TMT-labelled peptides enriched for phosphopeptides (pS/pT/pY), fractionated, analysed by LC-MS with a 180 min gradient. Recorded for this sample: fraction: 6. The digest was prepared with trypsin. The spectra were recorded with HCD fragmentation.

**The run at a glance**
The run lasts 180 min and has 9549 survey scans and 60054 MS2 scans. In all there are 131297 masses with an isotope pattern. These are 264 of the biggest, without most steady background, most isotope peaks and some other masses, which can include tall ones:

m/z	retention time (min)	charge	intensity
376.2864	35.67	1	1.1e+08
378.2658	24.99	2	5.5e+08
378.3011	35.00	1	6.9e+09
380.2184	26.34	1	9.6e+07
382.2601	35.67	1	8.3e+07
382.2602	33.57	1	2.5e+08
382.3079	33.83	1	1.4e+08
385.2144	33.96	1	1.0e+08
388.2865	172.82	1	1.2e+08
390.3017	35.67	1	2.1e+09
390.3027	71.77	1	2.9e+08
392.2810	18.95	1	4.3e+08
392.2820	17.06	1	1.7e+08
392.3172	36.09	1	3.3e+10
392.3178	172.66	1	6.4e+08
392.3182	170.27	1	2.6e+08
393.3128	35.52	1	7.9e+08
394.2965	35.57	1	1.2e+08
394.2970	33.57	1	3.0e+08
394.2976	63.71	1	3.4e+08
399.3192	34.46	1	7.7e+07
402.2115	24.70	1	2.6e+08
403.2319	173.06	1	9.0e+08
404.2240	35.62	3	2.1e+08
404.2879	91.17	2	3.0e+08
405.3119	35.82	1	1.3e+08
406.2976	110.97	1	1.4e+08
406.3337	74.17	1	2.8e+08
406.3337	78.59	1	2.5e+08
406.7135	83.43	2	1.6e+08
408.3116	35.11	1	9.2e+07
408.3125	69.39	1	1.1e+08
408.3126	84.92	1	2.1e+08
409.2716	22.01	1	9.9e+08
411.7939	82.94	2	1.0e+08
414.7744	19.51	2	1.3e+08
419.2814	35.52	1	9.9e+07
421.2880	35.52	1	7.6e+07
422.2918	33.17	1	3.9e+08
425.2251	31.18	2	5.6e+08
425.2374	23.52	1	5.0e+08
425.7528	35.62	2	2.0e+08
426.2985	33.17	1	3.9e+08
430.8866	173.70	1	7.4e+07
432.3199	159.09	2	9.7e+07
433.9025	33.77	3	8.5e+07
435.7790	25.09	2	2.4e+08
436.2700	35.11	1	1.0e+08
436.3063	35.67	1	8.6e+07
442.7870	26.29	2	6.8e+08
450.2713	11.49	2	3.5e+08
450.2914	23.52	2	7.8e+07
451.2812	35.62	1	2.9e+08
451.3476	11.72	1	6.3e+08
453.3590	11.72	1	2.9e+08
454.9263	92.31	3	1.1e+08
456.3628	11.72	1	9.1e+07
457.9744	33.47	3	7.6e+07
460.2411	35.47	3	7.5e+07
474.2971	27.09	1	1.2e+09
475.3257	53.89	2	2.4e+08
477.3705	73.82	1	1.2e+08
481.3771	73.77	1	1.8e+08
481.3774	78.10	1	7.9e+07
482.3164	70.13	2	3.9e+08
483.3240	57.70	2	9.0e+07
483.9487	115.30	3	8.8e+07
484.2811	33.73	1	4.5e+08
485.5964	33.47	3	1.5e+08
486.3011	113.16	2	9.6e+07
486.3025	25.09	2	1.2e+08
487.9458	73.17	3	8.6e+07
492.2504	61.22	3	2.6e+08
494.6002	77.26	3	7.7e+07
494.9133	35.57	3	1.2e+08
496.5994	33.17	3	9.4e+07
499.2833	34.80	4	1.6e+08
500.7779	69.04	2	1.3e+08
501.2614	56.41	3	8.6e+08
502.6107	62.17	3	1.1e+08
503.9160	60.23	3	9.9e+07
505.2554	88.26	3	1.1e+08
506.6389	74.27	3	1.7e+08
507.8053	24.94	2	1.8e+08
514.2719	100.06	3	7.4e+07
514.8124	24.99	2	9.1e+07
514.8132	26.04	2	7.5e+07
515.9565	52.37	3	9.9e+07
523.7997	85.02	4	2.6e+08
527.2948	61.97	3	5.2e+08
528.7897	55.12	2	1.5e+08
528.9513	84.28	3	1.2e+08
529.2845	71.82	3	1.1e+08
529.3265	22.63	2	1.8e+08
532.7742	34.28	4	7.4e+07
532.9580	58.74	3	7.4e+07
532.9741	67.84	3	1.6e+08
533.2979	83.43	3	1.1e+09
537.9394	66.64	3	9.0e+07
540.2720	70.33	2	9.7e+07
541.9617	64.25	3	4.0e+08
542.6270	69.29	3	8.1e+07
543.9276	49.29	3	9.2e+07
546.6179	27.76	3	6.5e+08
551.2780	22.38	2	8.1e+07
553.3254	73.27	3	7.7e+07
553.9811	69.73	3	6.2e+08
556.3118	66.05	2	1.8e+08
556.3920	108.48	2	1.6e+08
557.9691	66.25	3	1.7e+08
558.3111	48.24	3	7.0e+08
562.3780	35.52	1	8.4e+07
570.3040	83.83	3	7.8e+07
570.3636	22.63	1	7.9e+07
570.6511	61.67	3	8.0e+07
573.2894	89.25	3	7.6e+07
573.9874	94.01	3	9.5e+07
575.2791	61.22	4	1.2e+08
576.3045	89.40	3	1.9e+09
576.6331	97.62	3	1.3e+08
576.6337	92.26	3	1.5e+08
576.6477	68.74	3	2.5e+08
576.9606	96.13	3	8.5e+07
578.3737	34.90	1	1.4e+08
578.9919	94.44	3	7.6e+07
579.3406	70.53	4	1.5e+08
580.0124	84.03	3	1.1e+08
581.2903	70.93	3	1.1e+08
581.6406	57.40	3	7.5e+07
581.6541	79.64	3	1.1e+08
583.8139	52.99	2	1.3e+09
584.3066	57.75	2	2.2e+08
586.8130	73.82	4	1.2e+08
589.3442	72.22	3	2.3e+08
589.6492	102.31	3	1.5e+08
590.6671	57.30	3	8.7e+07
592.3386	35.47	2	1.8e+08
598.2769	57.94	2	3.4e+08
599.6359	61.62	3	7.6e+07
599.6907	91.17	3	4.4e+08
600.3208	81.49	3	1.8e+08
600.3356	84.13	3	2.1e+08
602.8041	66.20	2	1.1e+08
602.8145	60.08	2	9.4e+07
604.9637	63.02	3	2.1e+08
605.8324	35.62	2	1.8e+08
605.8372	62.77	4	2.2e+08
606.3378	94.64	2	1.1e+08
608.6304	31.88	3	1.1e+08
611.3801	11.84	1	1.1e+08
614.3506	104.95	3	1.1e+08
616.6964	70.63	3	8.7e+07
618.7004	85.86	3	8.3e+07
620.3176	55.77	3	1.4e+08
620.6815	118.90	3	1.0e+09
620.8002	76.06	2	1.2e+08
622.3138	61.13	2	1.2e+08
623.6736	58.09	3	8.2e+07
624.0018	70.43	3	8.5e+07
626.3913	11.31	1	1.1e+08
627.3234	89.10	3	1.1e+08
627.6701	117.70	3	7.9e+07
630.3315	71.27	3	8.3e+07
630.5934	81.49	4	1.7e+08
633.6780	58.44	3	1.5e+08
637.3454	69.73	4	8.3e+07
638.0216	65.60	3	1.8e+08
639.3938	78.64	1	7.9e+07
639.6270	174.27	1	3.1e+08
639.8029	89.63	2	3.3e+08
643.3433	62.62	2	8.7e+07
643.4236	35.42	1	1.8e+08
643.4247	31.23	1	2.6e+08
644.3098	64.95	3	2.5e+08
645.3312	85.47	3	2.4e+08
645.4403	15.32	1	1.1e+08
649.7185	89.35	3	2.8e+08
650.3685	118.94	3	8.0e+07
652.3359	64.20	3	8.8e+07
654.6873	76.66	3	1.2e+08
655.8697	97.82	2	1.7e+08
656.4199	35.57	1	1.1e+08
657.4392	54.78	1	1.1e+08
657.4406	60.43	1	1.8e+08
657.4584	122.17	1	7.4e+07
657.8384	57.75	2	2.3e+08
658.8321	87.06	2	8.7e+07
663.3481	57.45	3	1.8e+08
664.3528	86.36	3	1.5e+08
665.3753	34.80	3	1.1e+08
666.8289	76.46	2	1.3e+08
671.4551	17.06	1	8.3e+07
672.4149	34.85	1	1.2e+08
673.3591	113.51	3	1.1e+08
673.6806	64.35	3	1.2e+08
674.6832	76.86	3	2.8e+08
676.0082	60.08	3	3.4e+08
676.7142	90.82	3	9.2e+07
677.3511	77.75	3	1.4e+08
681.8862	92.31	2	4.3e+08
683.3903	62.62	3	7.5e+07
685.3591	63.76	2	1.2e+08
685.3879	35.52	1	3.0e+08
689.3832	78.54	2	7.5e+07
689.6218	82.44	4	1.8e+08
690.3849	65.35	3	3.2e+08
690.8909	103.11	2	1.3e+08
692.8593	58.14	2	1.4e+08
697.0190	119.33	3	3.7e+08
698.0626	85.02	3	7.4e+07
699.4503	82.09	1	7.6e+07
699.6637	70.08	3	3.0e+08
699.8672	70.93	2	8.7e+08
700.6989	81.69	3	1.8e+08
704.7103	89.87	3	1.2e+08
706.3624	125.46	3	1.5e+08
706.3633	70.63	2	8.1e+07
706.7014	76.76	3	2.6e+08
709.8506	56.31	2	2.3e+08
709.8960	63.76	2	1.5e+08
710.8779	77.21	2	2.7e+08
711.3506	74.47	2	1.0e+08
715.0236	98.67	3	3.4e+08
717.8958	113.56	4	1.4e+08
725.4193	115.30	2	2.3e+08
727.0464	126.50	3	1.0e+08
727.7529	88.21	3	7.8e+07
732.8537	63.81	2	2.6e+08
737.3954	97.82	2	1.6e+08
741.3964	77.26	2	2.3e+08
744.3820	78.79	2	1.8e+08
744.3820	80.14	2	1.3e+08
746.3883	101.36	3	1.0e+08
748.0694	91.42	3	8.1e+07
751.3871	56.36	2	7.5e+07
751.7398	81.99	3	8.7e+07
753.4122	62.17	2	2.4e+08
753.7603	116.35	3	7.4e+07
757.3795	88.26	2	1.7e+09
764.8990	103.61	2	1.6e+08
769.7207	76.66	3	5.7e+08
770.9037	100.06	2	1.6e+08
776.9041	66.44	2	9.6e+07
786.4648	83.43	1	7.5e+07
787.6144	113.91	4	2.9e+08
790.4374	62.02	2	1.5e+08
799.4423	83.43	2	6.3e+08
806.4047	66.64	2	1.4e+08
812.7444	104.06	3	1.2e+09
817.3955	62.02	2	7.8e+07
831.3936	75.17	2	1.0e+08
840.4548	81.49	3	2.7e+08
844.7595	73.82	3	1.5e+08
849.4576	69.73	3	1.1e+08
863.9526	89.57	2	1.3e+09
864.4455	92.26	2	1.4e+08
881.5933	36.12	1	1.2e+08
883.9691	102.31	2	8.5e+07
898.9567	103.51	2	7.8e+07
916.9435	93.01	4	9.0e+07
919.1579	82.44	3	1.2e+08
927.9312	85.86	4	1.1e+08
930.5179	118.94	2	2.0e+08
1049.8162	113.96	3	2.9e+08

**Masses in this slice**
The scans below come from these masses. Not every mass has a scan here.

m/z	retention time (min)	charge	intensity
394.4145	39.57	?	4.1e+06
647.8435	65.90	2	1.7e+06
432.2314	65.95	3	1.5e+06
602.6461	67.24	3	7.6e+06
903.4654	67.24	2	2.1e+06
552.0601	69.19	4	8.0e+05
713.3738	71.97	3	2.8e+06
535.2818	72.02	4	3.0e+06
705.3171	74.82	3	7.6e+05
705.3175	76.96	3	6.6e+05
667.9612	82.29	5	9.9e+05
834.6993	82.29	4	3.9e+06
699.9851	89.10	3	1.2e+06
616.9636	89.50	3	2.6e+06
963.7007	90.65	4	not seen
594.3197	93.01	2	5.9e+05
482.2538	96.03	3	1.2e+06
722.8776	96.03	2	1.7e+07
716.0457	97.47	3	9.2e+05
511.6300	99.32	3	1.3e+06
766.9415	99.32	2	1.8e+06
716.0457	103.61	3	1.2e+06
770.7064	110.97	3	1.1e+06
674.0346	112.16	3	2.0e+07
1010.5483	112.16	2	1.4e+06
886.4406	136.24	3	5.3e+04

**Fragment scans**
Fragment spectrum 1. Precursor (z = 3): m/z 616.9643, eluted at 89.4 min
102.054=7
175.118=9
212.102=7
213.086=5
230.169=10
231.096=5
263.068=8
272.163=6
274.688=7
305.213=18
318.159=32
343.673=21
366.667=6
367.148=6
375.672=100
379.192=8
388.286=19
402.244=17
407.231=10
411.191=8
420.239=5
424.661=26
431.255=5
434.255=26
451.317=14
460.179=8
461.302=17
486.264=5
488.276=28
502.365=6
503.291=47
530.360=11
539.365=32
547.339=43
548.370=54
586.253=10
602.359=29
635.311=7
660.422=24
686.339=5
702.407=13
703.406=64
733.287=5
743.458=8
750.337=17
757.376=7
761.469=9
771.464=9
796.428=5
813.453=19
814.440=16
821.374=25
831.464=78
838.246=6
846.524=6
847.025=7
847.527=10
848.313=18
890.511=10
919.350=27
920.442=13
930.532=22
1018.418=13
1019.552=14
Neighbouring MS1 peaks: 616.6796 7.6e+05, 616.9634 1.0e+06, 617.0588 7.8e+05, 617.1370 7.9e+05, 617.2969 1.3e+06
Fragment annotation: 175.118 y1, 263.068 int(M[+15.9949]D), 305.213 cleaved tag, 402.244 y4, 407.231 y8-18^2+, 431.255 b2-98, 486.264 y5-17, 488.276 b3-98, 503.291 y5, 586.253 b3, 602.359 y6, 635.311 b4-98, 703.406 y7, 733.287 b4, 750.337 b5-98, 813.453 y8-18, 814.440 y8-17, 821.374 b6-98, 831.464 y8, 848.313 b5, 919.350 b6, 920.442 b7-98, 930.532 y9, 1018.418 b7
Rank 1: [+304.2071]-S[+79.9663]GGM[+15.9949]DAVQTVTGGLR
Assignment confidence: 98%
Not ruled out: none close

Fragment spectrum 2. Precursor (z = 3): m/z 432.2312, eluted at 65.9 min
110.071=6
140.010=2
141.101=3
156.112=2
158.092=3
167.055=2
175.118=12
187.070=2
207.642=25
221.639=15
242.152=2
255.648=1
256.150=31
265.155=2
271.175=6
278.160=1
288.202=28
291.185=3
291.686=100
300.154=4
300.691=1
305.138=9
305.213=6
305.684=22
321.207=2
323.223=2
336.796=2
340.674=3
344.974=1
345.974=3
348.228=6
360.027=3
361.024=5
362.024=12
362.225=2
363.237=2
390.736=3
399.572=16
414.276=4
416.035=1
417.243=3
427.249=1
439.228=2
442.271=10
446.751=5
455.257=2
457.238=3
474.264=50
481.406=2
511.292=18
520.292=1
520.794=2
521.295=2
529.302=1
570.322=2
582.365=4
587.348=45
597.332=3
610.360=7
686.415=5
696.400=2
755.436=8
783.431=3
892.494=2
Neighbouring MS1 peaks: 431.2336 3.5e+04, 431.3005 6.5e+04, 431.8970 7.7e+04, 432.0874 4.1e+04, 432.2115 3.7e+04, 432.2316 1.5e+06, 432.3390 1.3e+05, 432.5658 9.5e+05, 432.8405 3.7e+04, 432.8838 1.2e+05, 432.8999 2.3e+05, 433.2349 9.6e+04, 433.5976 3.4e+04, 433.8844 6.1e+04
Fragment annotation: 110.071 imm(H), 158.092 y1-17, 175.118 y1, 187.070 int(GE), 221.639 b1^2+, 256.150 b2-98^2+, 271.175 y2-17, 288.202 y2, 300.154 int(IGE), 305.138 b2^2+, 305.213 cleaved tag, 305.684 b3-98^2+, 362.225 b4-98^2+, 390.736 b5-98^2+, 399.572 precursor-98^3+, 414.276 a1, 417.243 y3, 442.271 b1, 455.257 b6-98^2+, 457.238 y4-17, 474.264 y4, 511.292 b2-98, 570.322 y5-17, 587.348 y5, 610.360 b3-98, 686.415 y6, 755.436 y7-98
Rank 1: [+304.2071]-HS[+79.9663]VIGELR
Assignment confidence: 99%
Not ruled out: none close

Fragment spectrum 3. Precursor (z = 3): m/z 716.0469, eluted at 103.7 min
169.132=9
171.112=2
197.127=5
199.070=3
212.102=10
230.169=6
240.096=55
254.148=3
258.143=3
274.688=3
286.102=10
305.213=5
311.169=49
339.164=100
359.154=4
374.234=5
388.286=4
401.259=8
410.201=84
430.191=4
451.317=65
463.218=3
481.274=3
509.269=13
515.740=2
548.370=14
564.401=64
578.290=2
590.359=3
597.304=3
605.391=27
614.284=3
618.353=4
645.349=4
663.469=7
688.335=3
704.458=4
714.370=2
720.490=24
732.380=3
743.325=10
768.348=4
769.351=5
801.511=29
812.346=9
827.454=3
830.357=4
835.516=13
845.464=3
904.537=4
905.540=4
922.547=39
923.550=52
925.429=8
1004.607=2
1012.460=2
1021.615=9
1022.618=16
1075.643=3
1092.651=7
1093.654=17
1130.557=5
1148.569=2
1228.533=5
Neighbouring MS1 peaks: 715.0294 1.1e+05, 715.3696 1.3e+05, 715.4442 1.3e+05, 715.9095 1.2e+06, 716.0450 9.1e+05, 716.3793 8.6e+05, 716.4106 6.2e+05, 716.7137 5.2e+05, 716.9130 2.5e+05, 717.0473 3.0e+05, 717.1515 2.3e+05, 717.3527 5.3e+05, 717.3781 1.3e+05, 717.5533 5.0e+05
Fragment annotation: 254.148 int(PVG), 274.688 y2^2+, 305.213 cleaved tag, 359.154 int(AAES), 401.259 y5^2+, 451.317 y1, 548.370 y2, 605.391 y3, 614.284 b3, 645.349 b4-98, 704.458 y4, 732.380 b5-98, 743.325 b4, 801.511 y5, 812.346 b5-18, 830.357 b5, 845.464 b6-98, 925.429 b6-18, 1012.460 b7-18, 1148.569 b9-98, 1228.533 b9-18
Rank 1: [+304.2071]-S[+79.9663]AAESISESVPVGPK[+304.2071]
Assignment confidence: 80%
Not ruled out: something unlisted 20%

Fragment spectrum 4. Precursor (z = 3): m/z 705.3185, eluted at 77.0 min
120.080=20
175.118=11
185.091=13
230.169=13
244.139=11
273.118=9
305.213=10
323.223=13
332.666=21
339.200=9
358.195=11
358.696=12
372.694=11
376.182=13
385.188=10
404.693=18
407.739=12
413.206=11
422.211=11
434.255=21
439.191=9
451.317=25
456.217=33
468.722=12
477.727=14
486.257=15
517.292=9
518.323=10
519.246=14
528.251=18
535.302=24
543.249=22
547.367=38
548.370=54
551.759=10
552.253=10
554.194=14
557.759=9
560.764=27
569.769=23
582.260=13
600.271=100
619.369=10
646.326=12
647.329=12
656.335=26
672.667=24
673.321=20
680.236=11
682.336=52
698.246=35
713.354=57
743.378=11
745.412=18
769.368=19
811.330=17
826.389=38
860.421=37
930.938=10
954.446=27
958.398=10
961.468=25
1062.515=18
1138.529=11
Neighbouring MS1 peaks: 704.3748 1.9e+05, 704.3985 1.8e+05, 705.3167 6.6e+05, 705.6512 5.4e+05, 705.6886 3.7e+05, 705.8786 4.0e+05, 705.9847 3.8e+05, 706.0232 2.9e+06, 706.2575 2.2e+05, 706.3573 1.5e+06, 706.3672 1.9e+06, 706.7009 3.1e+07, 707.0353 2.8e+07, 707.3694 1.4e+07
Fragment annotation: 120.080 imm(F), 175.118 y1, 185.091 int(SP), 244.139 y2-98, 273.118 int(SGQ), 305.213 cleaved tag, 434.255 b1, 456.217 y4-98, 517.292 b2-18, 535.302 b2, 543.249 y5-98, 554.194 y4, 600.271 y6-98, 680.236 y6-18, 682.336 b3, 698.246 y6, 713.354 y7-98, 769.368 b4, 811.330 y7, 826.389 b5, 860.421 y8-98, 954.446 b6, 958.398 y8, 961.468 y9-98, 1062.515 y10-98, 1138.529 b8-18
Rank 1: [+304.2071]-ETM[+15.9949]SGQTTFLGSPDS[+79.9663]R
Assignment confidence: 98%
Not ruled out: none close

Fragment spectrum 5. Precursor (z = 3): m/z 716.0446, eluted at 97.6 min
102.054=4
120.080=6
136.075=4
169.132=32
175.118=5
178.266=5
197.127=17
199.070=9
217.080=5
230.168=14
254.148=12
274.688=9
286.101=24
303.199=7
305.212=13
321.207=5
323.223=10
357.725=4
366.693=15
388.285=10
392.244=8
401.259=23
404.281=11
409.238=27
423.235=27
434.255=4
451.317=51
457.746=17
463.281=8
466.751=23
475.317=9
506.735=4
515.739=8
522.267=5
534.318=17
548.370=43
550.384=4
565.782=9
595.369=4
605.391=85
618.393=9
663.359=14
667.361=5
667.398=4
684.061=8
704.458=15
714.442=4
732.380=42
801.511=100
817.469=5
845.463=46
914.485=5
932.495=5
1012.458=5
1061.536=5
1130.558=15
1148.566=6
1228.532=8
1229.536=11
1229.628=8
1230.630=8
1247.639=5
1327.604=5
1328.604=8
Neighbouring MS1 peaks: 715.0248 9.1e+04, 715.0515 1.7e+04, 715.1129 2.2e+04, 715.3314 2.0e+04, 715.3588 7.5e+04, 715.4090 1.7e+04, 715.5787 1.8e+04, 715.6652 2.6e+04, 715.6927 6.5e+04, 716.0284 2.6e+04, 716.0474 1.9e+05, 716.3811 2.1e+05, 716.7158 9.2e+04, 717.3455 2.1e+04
Fragment annotation: 102.054 imm(E), 169.132 int(VP-28), 197.127 int(VP), 199.070 int(SE-18), 217.080 int(SE), 254.148 int(PVG), 274.688 y2^2+, 303.199 y3^2+, 305.212 cleaved tag, 392.244 b1, 401.259 y5^2+, 451.317 y1, 463.281 b2, 534.318 b3, 548.370 y2, 605.391 y3, 663.359 b4, 704.458 y4, 732.380 b5-98, 801.511 y5, 845.463 b6-98, 932.495 b7-98, 1012.458 b7-18, 1061.536 b8-98, 1148.566 b9-98, 1228.532 b9-18, 1229.536 b9-18 iso1, 1247.639 b10-98, 1327.604 b10-18, 1328.604 b10-18 iso1
Rank 1: [+304.2071]-SAAES[+79.9663]ISESVPVGPK[+304.2071]
Assignment confidence: 99%
Not ruled out: none close

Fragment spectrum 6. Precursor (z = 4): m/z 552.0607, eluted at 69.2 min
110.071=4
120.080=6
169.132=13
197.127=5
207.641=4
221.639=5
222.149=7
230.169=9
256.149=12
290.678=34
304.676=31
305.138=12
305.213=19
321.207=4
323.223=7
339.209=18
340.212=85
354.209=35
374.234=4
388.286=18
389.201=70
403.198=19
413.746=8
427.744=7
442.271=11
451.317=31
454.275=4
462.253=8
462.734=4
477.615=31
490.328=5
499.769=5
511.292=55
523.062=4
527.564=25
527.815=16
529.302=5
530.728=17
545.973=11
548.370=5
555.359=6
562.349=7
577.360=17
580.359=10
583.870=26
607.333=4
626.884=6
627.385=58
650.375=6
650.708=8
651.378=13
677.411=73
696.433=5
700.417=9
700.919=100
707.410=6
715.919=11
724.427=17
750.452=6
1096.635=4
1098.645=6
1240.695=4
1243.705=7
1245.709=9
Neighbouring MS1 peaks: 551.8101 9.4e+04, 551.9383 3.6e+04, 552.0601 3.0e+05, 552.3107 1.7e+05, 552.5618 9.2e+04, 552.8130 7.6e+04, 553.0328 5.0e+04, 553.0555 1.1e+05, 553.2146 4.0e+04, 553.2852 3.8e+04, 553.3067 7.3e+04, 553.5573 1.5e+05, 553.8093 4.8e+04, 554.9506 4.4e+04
Fragment annotation: 110.071 imm(H), 120.080 imm(F), 169.132 int(PV-28), 197.127 int(PV), 221.639 b1^2+, 256.149 b2-98^2+, 304.676 b3-98^2+, 305.138 b2^2+, 305.213 cleaved tag, 339.209 y3^2+, 354.209 b4-98^2+, 403.198 b4^2+, 427.744 b5-98^2+, 442.271 b1, 451.317 y1, 490.328 int(GK[+304.2071]), 499.769 b7-98^2+, 511.292 b2-98, 527.564 precursor-98^4+, 527.815 precursor-98^4+ iso1, 555.359 y4^2+, 562.349 y2-18, 577.360 int(SGK[+304.2071]), 580.359 y2, 583.870 y5^2+, 627.385 y6^2+, 677.411 y3, 700.919 y7^2+, 707.410 b4-98, 715.919 b8-98^2+, 724.427 int(FSGK[+304.2071]), 750.452 y8^2+
Rank 1: [+304.2071]-HS[+79.9663]PVFSGK[+304.2071]PEK[+304.2071]
Assignment confidence: 99%
Not ruled out: none close

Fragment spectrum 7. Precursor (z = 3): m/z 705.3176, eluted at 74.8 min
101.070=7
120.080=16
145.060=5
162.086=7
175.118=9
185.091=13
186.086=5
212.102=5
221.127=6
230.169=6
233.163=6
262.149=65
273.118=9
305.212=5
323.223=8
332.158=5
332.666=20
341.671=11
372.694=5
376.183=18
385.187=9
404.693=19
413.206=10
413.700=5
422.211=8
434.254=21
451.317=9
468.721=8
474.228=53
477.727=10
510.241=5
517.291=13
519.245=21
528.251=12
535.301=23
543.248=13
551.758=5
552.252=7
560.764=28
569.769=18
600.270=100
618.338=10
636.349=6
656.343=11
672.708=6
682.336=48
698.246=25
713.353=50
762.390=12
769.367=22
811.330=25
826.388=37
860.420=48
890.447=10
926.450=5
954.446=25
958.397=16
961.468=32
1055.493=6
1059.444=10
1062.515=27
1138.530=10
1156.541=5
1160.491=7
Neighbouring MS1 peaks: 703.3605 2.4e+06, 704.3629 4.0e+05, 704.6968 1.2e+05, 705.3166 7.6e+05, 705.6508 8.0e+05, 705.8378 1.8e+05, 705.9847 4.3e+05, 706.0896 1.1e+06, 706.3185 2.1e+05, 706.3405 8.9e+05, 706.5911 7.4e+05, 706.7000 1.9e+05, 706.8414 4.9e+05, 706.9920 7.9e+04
The same precursor as scan 4, but 2 min earlier. A modification may sit on another residue here, which would move the fragments between the two sites. The peaks in common include that scan's b3, b4, b5, b6, y1, y6, y7 and y8.
Fragment annotation: 101.070 imm(Q), 120.080 imm(F), 145.060 int(SG), 175.118 y1, 186.086 int(GQ), 262.149 y2, 273.118 int(SGQ), 305.212 cleaved tag, 434.254 b1, 474.228 y4, 517.291 b2-18, 535.301 b2, 543.248 y5-98, 600.270 y6-98, 618.338 b3-64, 682.336 b3, 698.246 y6, 713.353 y7-98, 762.390 b5-64, 769.367 b4, 811.330 y7, 826.388 b5, 860.420 y8-98, 890.447 b6-64, 926.450 a6, 954.446 b6, 958.397 y8, 961.468 y9-98, 1055.493 b7, 1059.444 y9, 1062.515 y10-98, 1138.530 b8-18, 1156.541 b8, 1160.491 y10
Rank 1: [+304.2071]-ETM[+15.9949]SGQTTFLGS[+79.9663]PDSR
Assignment confidence: 99%
Not ruled out: none close

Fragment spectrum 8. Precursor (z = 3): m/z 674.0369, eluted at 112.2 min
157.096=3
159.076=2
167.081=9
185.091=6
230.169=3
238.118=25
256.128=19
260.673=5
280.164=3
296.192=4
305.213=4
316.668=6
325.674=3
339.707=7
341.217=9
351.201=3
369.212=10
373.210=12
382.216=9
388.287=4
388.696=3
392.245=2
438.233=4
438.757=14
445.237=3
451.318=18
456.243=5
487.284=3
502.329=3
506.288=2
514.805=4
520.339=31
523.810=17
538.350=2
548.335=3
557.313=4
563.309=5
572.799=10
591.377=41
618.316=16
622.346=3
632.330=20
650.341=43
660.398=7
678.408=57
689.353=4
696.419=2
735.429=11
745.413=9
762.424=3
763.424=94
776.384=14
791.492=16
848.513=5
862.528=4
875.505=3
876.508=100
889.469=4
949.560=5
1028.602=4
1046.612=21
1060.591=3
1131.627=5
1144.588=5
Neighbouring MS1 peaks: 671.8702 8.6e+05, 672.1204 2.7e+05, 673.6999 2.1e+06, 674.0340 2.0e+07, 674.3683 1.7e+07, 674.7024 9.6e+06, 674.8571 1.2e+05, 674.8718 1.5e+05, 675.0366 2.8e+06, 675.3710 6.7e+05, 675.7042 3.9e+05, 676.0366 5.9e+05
Fragment annotation: 157.096 int(PS-28), 159.076 int(SA), 167.081 int(PS-18), 185.091 int(PS), 238.118 int(PSA-18), 256.128 int(PSA), 260.673 y2-98^2+, 296.192 y3-98^2+, 305.213 cleaved tag, 339.707 y4-98^2+, 369.212 int(LPSA), 388.696 y4^2+, 392.245 b1, 445.237 y5^2+, 451.318 y1, 456.243 int(PSALS), 506.288 b2, 520.339 y2-98, 523.810 y8-98^2+, 563.309 b3, 572.799 y8^2+, 591.377 y3-98, 618.316 y2, 622.346 a4, 632.330 b4-18, 650.341 b4, 678.408 y4-98, 689.353 y3, 735.429 a5, 745.413 b5-18, 763.424 b5, 776.384 y4, 791.492 y5-98, 848.513 a6, 862.528 y6-98, 876.508 b6, 889.469 y5, 949.560 y7-98, 1046.612 y8-98, 1060.591 b8, 1131.627 b9, 1144.588 y8
Rank 1: [+304.2071]-SNGSILPSALSAS[+79.9663]K[+304.2071]
Assignment confidence: 99%
Not ruled out: none close

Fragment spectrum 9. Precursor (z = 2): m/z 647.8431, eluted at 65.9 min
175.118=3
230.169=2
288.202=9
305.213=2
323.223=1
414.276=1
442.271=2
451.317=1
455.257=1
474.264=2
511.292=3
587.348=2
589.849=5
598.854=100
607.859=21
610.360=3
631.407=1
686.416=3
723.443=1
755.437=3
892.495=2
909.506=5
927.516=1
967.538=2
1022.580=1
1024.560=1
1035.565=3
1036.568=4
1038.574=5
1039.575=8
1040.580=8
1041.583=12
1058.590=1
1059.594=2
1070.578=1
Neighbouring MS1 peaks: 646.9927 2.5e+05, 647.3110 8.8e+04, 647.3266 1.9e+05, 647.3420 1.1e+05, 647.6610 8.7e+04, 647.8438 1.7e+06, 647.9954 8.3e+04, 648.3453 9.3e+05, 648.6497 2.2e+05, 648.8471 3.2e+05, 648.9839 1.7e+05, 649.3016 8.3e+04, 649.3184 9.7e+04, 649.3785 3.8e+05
The same neutral mass as scan 2, at another charge and at about the same time. Recurring here: that scan's b1, y1, y2, y4, y5 and y6.
Fragment annotation: 175.118 y1, 288.202 y2, 305.213 cleaved tag, 414.276 a1, 442.271 b1, 455.257 b6-98^2+, 474.264 y4, 511.292 b2-98, 587.348 y5, 598.854 precursor-98^2+, 610.360 b3-98, 686.416 y6, 723.443 b4-98, 755.437 y7-98, 909.506 b6-98, 1022.580 b7-98
Rank 1: [+304.2071]-HS[+79.9663]VIGELR
Assignment confidence: 99%
Not ruled out: none close

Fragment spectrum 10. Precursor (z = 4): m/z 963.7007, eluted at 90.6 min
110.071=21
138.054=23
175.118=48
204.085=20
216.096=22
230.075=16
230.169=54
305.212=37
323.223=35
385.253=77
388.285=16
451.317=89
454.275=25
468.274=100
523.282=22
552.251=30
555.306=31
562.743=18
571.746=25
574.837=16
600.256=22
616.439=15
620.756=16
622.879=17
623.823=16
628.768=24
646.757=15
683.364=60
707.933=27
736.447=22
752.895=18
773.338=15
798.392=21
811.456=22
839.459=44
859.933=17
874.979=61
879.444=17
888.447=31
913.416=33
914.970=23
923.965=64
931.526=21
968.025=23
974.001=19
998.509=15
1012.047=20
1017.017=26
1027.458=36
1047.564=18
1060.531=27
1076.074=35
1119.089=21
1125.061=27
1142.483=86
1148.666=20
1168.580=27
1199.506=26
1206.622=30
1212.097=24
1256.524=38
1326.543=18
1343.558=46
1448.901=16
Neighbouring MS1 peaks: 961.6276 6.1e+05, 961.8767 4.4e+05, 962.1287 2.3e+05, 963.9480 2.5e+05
Fragment annotation: 175.118 y1, 216.096 int(SQ), 230.075 int(DN), 305.212 cleaved tag, 385.253 y3, 454.275 y4-98, 468.274 b1, 552.251 y4, 555.306 b2, 574.837 y7-98^2+, 623.823 y7^2+, 683.364 b3, 798.392 b4, 839.459 y13-98^2+, 859.933 y12^2+, 874.979 y14-98^2+, 879.444 y13-18^2+, 888.447 y13^2+, 913.416 b5, 923.965 y14^2+, 968.025 y16-98^2+, 1017.017 y16^2+, 1027.458 b6, 1060.531 y17^2+, 1119.089 y20-98^2+, 1142.483 b7, 1148.666 y7-98, 1199.506 b8, 1256.524 b9, 1326.543 b10-17, 1343.558 b10
Rank 1: [+304.2071]-YSQDDNDGGSSSSGASSVAGSQGTVFK[+304.2071]DS[+79.9663]PLR
Assignment confidence: 99%
Not ruled out: none close

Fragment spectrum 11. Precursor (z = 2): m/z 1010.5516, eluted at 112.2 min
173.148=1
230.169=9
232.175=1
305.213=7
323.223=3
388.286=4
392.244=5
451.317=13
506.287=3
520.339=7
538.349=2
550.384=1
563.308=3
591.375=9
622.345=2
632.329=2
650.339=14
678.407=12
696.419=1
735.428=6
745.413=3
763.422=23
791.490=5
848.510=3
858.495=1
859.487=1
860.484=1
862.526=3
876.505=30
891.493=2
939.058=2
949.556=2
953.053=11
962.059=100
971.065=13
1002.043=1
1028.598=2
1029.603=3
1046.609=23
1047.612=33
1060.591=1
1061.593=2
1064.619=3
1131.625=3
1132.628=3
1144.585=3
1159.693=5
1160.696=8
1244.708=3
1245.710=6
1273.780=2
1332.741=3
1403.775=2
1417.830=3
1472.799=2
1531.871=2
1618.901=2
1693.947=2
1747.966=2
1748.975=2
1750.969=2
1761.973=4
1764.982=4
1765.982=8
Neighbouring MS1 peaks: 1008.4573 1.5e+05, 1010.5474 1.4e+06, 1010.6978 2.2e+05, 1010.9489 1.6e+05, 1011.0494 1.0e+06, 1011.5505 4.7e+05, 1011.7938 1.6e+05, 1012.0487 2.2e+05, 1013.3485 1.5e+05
Same neutral mass as scan 8, in a different charge state and at about the same time. Recurring here: that scan's b3, b4, b5, b6, b8, b9, y1 and y8.
Fragment annotation: 305.213 cleaved tag, 392.244 b1, 451.317 y1, 506.287 b2, 520.339 y2-98, 563.308 b3, 591.375 y3-98, 622.345 a4, 632.329 b4-18, 650.339 b4, 678.407 y4-98, 735.428 a5, 745.413 b5-18, 763.422 b5, 791.490 y5-98, 848.510 a6, 858.495 b6-18, 859.487 b6-17, 862.526 y6-98, 876.505 b6, 949.556 y7-98, 1046.609 y8-98, 1060.591 b8, 1131.625 b9, 1132.628 b9 iso1, 1144.585 y8, 1159.693 y9-98, 1244.708 b10
Rank 1: [+304.2071]-SNGSILPSALSAS[+79.9663]K[+304.2071]
Assignment confidence: 65%
Not ruled out: [+304.2071]-SNGSILPSALS[+79.9663]ASK[+304.2071] 35%
Same sequence; the site is what is uncertain.

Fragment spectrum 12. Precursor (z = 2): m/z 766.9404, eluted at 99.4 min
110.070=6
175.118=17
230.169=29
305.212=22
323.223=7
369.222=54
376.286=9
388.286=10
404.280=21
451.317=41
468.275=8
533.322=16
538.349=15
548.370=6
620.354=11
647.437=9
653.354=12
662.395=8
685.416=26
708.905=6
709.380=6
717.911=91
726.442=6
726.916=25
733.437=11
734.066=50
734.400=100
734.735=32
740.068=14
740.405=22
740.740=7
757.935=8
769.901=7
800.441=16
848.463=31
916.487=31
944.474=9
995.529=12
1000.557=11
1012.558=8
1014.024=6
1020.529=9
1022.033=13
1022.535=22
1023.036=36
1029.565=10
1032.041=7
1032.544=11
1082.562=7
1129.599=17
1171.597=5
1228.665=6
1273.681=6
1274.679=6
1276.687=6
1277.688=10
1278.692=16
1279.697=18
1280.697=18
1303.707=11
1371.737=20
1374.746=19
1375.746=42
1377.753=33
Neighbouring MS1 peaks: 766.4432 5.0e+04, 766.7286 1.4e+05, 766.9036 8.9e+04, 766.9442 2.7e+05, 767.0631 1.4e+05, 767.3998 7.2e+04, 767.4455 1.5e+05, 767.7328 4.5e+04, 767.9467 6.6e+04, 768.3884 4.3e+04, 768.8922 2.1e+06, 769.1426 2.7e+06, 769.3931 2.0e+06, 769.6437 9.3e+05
Fragment annotation: 305.212 cleaved tag, 376.286 a1, 404.280 b1, 451.317 y1, 533.322 b2, 538.349 y2, 620.354 b3, 685.416 y3, 733.437 b4, 757.935 precursor-18^2+, 800.441 y4, 848.463 b5, 995.529 b6, 1000.557 y6, 1082.562 b7, 1129.599 y7
Rank 1: [+304.2071]-VESIDFSK[+304.2071]
Assignment confidence: 99%
Not ruled out: none close

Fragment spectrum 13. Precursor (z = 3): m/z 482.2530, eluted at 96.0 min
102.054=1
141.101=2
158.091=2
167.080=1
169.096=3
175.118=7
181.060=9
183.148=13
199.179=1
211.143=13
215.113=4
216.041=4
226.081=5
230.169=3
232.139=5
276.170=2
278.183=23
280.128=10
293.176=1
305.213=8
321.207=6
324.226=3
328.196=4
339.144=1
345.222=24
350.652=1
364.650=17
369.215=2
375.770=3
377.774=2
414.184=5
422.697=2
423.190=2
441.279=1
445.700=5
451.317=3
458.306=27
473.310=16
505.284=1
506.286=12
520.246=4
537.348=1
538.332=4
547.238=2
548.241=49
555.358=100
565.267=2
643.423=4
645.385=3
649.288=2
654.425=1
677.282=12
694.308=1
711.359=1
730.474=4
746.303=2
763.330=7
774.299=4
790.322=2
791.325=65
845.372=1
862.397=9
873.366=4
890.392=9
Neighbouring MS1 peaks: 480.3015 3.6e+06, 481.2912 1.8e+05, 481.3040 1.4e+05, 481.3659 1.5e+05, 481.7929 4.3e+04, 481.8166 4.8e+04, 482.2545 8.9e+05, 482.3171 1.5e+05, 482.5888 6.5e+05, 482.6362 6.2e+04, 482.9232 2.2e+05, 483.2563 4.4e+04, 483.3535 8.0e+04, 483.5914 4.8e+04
Fragment annotation: 102.054 imm(E), 158.091 y1-17, 175.118 y1, 183.148 int(PL-28), 211.143 int(PL), 215.113 y2-17, 216.041 imm(Y(ph)), 232.139 y2, 278.183 y5^2+, 305.213 cleaved tag, 324.226 int(PLI), 328.196 y3-17, 345.222 y3, 441.279 y4-17, 458.306 y4, 520.246 a1, 538.332 y5-17, 548.241 b1, 555.358 y5, 649.288 a2, 654.425 y6, 677.282 b2, 763.330 a3, 774.299 b3-17, 791.325 b3, 862.397 a4, 873.366 b4-17, 890.392 b4
Rank 1: [+304.2071]-Y[+79.9663]ENVPLIGR
Assignment confidence: 99%
Not ruled out: none close

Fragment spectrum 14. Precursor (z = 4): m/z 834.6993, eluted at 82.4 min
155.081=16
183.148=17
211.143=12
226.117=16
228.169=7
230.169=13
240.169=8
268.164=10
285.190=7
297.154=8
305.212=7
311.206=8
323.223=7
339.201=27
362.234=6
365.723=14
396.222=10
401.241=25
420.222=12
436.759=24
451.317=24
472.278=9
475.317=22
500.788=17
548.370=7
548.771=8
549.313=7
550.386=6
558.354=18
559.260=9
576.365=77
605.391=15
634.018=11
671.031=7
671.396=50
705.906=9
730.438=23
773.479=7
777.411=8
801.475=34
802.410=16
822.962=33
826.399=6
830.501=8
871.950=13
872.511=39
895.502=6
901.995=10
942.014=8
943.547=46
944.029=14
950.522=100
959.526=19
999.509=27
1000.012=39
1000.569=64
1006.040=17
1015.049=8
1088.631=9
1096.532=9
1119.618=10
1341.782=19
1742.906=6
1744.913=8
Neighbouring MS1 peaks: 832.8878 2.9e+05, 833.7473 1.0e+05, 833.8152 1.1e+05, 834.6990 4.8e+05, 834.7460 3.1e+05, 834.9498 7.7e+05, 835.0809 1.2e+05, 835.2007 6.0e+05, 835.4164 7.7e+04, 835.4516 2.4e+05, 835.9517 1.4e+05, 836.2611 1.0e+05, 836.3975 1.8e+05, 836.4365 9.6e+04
Fragment annotation: 155.081 int(PG), 183.148 int(PL-28), 211.143 int(PL), 226.117 int(QP), 268.164 int(GPL), 297.154 int(PGAA), 305.212 cleaved tag, 339.201 int(PLQ), 362.234 b1, 396.222 int(GPLQ), 451.317 y1, 475.317 b2, 548.370 a3, 550.386 y2, 558.354 b3-18, 576.365 b3, 671.396 y9^2+, 705.906 y10-98^2+, 730.438 b5, 773.479 a6, 801.475 b6, 822.962 y12-98^2+, 871.950 y12^2+, 872.511 b7, 901.995 y14-98^2+, 943.547 b8, 950.522 y15-98^2+, 999.509 y15^2+, 1000.012 y15^2+ iso1, 1000.569 b9, 1088.631 y7, 1119.618 y18-98^2+, 1341.782 y9, 1742.906 y12
Rank 1: [+304.2071]-GLTPGAAAGPLQPSAPHS[+79.9663]PRPQQGQVK[+304.2071]
Assignment confidence: 99%
Not ruled out: none close

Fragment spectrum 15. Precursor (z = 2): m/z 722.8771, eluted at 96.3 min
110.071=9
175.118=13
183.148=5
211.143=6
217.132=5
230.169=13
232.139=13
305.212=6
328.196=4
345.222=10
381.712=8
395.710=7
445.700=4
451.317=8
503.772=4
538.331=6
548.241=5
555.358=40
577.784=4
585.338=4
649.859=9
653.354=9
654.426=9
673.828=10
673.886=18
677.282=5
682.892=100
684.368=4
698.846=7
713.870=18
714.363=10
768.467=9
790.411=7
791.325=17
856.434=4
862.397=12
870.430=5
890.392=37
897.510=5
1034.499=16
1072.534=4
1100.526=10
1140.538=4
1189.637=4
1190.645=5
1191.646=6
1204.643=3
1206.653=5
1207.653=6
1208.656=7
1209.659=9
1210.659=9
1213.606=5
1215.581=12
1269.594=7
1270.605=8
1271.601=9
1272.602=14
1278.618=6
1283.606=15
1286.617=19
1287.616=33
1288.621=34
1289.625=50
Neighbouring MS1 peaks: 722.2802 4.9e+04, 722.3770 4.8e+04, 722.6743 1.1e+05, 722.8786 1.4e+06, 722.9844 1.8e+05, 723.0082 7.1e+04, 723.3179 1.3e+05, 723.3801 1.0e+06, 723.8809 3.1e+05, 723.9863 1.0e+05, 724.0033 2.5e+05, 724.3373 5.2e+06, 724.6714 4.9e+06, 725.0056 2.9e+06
The same neutral mass as scan 13, at another charge and at about the same time. Recurring here: scan 13's b2, b3, b4, y1, y2, y3, y5 and y6.
Fragment annotation: 175.118 y1, 232.139 y2, 305.212 cleaved tag, 328.196 y3-17, 345.222 y3, 538.331 y5-17, 548.241 b1, 555.358 y5, 654.426 y6, 673.886 precursor-98^2+, 677.282 b2, 713.870 precursor-18^2+, 714.363 precursor-17^2+, 768.467 y7, 791.325 b3, 862.397 a4, 890.392 b4, 897.510 y8, 1072.534 a6, 1100.526 b6, 1213.606 b7
Rank 1: [+304.2071]-Y[+79.9663]ENVPLIGR
Assignment confidence: 99%
Not ruled out: none close

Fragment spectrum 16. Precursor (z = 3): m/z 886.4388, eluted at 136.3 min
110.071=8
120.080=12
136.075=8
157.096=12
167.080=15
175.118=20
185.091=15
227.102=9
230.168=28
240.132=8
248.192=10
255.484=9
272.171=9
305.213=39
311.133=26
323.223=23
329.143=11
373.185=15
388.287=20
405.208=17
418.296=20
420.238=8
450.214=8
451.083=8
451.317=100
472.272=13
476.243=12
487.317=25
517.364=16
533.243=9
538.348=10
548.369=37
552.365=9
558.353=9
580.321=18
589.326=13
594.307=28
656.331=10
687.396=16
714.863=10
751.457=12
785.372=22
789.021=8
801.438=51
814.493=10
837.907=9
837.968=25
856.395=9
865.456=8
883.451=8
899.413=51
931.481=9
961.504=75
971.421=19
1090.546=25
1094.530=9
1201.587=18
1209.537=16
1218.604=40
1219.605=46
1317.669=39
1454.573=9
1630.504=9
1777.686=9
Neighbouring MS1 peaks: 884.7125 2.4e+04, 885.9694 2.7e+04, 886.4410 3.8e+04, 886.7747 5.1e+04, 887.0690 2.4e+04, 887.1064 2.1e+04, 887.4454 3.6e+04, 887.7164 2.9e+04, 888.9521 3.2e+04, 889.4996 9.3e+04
Fragment annotation: 120.080 imm(F), 175.118 y1, 305.213 cleaved tag, 329.143 int(PSGS), 373.185 int(PFQ), 405.208 y3, 476.243 y4, 487.317 b2-98, 558.353 b3-98, 589.326 y5, 656.331 b3, 687.396 b4-98, 785.372 b4, 801.438 b5-98, 899.413 b5, 961.504 y8, 1090.546 y9, 1201.587 y10-17, 1209.537 b9-18, 1218.604 y10, 1219.605 y10 iso1, 1317.669 y11
Rank 1: [+304.2071]-S[+79.9663]LAENPSGSLVQEPFQLATER
Assignment confidence: 90%
Not ruled out: none close

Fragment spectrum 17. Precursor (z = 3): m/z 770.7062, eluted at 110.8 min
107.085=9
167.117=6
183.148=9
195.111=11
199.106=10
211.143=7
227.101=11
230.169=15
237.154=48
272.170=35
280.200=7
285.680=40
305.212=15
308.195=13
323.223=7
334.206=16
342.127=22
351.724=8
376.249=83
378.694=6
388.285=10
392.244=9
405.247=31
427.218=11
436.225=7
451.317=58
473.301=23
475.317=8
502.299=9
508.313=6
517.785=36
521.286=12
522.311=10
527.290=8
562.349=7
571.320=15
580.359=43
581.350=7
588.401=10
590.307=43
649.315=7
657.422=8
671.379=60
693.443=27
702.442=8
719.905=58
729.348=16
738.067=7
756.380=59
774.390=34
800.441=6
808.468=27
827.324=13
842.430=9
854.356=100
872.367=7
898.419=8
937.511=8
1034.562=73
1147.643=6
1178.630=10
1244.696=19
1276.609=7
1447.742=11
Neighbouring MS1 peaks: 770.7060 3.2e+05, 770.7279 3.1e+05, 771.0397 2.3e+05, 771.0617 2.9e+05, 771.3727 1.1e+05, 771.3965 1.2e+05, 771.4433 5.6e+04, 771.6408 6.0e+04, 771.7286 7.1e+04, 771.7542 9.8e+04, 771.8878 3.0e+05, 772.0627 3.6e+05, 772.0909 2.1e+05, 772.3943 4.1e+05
Fragment annotation: 272.170 y2, 305.212 cleaved tag, 376.249 b1, 473.301 b2, 527.290 y5-98, 729.348 y7-98, 827.324 y7, 842.430 y8-98
Rank 1: [+304.2071]-APPPPIS[+79.9663]PTQLSDVSS[+79.9663]PR
Assignment confidence: 65%
Not ruled out: [+304.2071]-APPPPIS[+79.9663]PTQLSDVS[+79.9663]SPR 15%; something unlisted 20%
Same sequence; the site is what is uncertain.

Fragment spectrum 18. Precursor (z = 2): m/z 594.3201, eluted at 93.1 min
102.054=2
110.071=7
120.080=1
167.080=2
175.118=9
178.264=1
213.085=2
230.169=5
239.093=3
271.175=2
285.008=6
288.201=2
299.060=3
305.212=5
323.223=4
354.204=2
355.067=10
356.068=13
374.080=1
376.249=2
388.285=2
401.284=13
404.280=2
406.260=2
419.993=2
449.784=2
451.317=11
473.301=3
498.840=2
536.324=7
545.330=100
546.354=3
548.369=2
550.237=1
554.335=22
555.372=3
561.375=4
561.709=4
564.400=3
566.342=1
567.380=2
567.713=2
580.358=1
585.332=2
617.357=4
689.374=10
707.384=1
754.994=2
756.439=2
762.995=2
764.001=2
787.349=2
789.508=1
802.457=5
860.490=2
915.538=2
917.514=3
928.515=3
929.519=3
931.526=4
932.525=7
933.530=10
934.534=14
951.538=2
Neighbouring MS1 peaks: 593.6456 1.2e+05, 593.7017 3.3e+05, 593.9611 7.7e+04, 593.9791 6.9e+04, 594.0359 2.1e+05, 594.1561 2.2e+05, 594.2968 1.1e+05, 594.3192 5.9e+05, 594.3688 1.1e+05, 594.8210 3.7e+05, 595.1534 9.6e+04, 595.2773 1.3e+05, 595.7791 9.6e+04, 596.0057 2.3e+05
Fragment annotation: 175.118 y1, 271.175 y2-17, 288.201 y2, 305.212 cleaved tag, 401.284 y3, 404.280 b1, 473.301 b2-98, 545.330 precursor-98^2+, 617.357 y5, 689.374 b4-98, 787.349 b4, 802.457 b5-98, 915.538 b6-98
Rank 1: [+304.2071]-VS[+79.9663]TDLLR
Assignment confidence: 98%
Not ruled out: none close

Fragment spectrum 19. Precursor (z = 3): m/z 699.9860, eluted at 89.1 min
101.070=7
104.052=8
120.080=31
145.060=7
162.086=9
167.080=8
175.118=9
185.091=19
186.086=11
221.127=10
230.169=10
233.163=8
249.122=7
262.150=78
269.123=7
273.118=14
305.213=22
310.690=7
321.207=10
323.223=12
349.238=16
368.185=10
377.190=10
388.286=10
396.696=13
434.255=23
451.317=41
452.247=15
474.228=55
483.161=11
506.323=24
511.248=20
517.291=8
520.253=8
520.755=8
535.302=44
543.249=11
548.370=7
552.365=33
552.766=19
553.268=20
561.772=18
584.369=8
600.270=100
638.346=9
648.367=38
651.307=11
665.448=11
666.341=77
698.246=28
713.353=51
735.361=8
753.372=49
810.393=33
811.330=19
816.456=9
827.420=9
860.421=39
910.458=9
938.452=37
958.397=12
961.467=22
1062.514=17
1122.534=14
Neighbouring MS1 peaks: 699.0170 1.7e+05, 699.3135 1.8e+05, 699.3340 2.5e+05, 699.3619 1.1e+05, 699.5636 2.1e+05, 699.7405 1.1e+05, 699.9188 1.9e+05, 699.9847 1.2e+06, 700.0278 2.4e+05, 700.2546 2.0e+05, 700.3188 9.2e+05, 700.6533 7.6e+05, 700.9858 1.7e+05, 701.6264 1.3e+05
Relative to scan 7, this peptide measures about 15.99 Da lighter. The peaks in common include that scan's b1, b2, y1, y2, y4, y6, y7 and y8. Moved by the same mass: that scan's b3 to 666.341, b4 to 753.372, b5 to 810.393, b6 to 938.452.
Fragment annotation: 101.070 imm(Q), 104.052 imm(M), 120.080 imm(F), 145.060 int(SG), 175.118 y1, 186.086 int(GQ), 221.127 int(TF-28), 249.122 int(TF), 262.150 y2, 273.118 int(SGQ), 305.213 cleaved tag, 434.255 b1, 474.228 y4, 517.291 b2-18, 535.302 b2, 543.249 y5-98, 600.270 y6-98, 638.346 a3, 666.341 b3, 698.246 y6, 713.353 y7-98, 735.361 b4-18, 753.372 b4, 810.393 b5, 811.330 y7, 860.421 y8-98, 910.458 a6, 938.452 b6, 958.397 y8, 961.467 y9-98, 1062.514 y10-98, 1122.534 b8-18
Rank 1: [+304.2071]-ETMSGQTTFLGS[+79.9663]PDSR
Assignment confidence: 99%
Not ruled out: none close

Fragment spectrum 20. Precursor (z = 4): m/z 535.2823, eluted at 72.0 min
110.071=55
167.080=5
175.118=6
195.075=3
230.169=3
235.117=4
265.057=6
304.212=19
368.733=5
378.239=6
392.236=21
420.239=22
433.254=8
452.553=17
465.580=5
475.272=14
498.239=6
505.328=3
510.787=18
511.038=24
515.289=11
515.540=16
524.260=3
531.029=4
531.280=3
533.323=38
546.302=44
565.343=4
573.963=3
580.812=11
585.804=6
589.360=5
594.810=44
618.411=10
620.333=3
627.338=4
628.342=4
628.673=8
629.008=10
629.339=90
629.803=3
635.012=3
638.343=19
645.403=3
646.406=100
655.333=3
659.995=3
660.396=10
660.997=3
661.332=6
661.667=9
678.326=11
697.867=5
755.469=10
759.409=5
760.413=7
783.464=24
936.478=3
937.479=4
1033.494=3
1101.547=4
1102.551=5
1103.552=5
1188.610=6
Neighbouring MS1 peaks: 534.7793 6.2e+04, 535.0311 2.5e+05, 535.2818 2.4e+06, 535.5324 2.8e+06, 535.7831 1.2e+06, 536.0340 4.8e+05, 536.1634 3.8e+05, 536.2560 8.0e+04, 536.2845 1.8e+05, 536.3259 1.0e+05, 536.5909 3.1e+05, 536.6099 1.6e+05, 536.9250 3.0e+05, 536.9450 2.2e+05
Fragment annotation: 110.071 imm(H), 175.118 y1, 235.117 int(HP), 265.057 int(PS[+79.9663]), 304.212 y2^2+, 368.733 y3^2+, 392.236 b4^2+, 420.239 b1, 433.254 y4^2+, 452.553 y8^3+, 475.272 b6-98^2+, 498.239 y9^3+, 505.328 a2, 510.787 precursor-98^4+, 511.038 precursor-98^4+ iso1, 524.260 b6^2+, 531.029 precursor-17^4+, 531.280 precursor-17^4+ iso1, 533.323 b2, 546.302 y6^2+, 580.812 y7-98^2+, 618.411 a3, 629.339 y8-98^2+, 629.803 y7^2+, 646.406 b3, 655.333 b11^3+, 678.326 y8^2+, 697.867 y9-98^2+, 755.469 a4, 783.464 b4
Rank 1: [+304.2071]-DLLHPS[+79.9663]PEEEK[+304.2071]R
Assignment confidence: 99%
Not ruled out: none close

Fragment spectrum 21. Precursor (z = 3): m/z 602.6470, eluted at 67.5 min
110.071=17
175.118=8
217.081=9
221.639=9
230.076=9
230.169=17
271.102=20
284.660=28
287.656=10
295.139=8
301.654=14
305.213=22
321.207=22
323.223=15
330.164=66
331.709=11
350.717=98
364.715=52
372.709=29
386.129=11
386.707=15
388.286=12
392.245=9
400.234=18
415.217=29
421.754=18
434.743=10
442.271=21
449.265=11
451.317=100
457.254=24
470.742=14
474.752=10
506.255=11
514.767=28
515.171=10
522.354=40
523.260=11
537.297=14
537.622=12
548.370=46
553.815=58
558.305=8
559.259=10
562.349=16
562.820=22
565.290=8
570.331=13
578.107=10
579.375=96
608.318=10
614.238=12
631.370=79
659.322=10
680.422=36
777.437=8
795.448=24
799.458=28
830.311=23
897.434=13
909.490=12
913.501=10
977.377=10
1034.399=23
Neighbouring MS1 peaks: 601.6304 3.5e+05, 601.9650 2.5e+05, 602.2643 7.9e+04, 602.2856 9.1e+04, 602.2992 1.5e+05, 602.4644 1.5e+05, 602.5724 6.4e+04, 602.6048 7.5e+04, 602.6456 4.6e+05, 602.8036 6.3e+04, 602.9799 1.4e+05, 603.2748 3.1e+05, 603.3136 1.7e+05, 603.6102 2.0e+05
Fragment annotation: 305.213 cleaved tag, 331.709 y4-18^2+, 392.245 b1, 449.265 b2, 451.317 y1, 522.354 y2, 562.349 b3, 579.375 y3, 631.370 b4-98, 680.422 y4, 777.437 y5-18, 795.448 y5, 799.458 b6-98, 897.434 b6, 909.490 y6, 913.501 b7-98
Rank 1: [+304.2071]-SGLS[+79.9663]PANDTGAK[+304.2071]
Assignment confidence: 99%
Not ruled out: none close

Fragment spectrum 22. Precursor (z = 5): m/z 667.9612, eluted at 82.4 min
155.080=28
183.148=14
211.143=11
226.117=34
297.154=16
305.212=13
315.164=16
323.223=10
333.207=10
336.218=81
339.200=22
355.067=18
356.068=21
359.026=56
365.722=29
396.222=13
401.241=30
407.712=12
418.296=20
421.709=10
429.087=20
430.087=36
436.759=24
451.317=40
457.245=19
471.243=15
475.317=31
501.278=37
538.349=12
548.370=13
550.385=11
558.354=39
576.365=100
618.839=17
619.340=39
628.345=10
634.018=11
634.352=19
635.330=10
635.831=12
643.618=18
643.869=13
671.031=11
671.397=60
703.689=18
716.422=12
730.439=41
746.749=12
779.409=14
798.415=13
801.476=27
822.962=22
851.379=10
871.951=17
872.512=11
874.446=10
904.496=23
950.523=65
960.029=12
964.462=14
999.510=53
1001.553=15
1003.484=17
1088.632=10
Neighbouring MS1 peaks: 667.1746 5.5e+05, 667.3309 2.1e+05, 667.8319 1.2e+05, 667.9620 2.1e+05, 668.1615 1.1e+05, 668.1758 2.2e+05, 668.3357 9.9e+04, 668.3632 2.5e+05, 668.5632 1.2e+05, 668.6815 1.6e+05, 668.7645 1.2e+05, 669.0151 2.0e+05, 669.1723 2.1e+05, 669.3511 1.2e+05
Same neutral mass as scan 14, at another charge and at about the same time. The peaks in common include that scan's b6, b7, y1, y2, y7, y9^2+, y12^2+ and y15^2+.
Fragment annotation: 226.117 int(PGA), 297.154 int(PGAA), 305.212 cleaved tag, 339.200 int(PLQ), 396.222 int(GPLQ), 451.317 y1, 475.317 b2, 548.370 a3, 550.385 y2, 558.354 b3-18, 576.365 b3, 671.397 y9^2+, 730.439 b5, 779.409 y18^3+, 798.415 y19^3+, 801.476 b6, 822.962 y12-98^2+, 871.951 y12^2+, 872.512 b7, 950.523 y15-98^2+, 999.510 y15^2+, 1088.632 y7
Rank 1: [+304.2071]-GLTPGAAAGPLQPSAPHS[+79.9663]PRPQQGQVK[+304.2071]
Assignment confidence: 95%
Not ruled out: none close

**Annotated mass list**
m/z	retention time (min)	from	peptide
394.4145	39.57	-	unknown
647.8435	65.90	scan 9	[+304.2071]-HS[+79.9663]VIGELR
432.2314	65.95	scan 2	[+304.2071]-HS[+79.9663]VIGELR
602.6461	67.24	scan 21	[+304.2071]-SGLS[+79.9663]PANDTGAK[+304.2071]
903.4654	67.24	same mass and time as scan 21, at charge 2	[+304.2071]-SGLS[+79.9663]PANDTGAK[+304.2071]
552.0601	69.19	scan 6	[+304.2071]-HS[+79.9663]PVFSGK[+304.2071]PEK[+304.2071]
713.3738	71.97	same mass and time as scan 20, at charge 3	[+304.2071]-DLLHPS[+79.9663]PEEEK[+304.2071]R
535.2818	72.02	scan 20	[+304.2071]-DLLHPS[+79.9663]PEEEK[+304.2071]R
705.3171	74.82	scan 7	[+304.2071]-ETM[+15.9949]SGQTTFLGS[+79.9663]PDSR
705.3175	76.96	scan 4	[+304.2071]-ETM[+15.9949]SGQTTFLGSPDS[+79.9663]R
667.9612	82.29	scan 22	[+304.2071]-GLTPGAAAGPLQPSAPHS[+79.9663]PRPQQGQVK[+304.2071]
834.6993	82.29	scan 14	[+304.2071]-GLTPGAAAGPLQPSAPHS[+79.9663]PRPQQGQVK[+304.2071]
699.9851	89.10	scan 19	[+304.2071]-ETMSGQTTFLGS[+79.9663]PDSR
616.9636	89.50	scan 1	[+304.2071]-S[+79.9663]GGM[+15.9949]DAVQTVTGGLR
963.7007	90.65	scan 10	[+304.2071]-YSQDDNDGGSSSSGASSVAGSQGTVFK[+304.2071]DS[+79.9663]PLR
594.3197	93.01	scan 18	[+304.2071]-VS[+79.9663]TDLLR
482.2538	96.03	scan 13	[+304.2071]-Y[+79.9663]ENVPLIGR
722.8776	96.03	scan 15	[+304.2071]-Y[+79.9663]ENVPLIGR
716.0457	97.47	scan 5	[+304.2071]-SAAES[+79.9663]ISESVPVGPK[+304.2071]
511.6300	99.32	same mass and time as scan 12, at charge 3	[+304.2071]-VESIDFSK[+304.2071]
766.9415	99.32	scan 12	[+304.2071]-VESIDFSK[+304.2071]
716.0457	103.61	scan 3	[+304.2071]-S[+79.9663]AAESISESVPVGPK[+304.2071] (uncertain)
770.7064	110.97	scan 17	[+304.2071]-APPPPIS[+79.9663]PTQLSDVSS[+79.9663]PR (uncertain)
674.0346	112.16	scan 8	[+304.2071]-SNGSILPSALSAS[+79.9663]K[+304.2071]
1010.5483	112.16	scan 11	[+304.2071]-SNGSILPSALSAS[+79.9663]K[+304.2071] (site uncertain)
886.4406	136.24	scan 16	[+304.2071]-S[+79.9663]LAENPSGSLVQEPFQLATER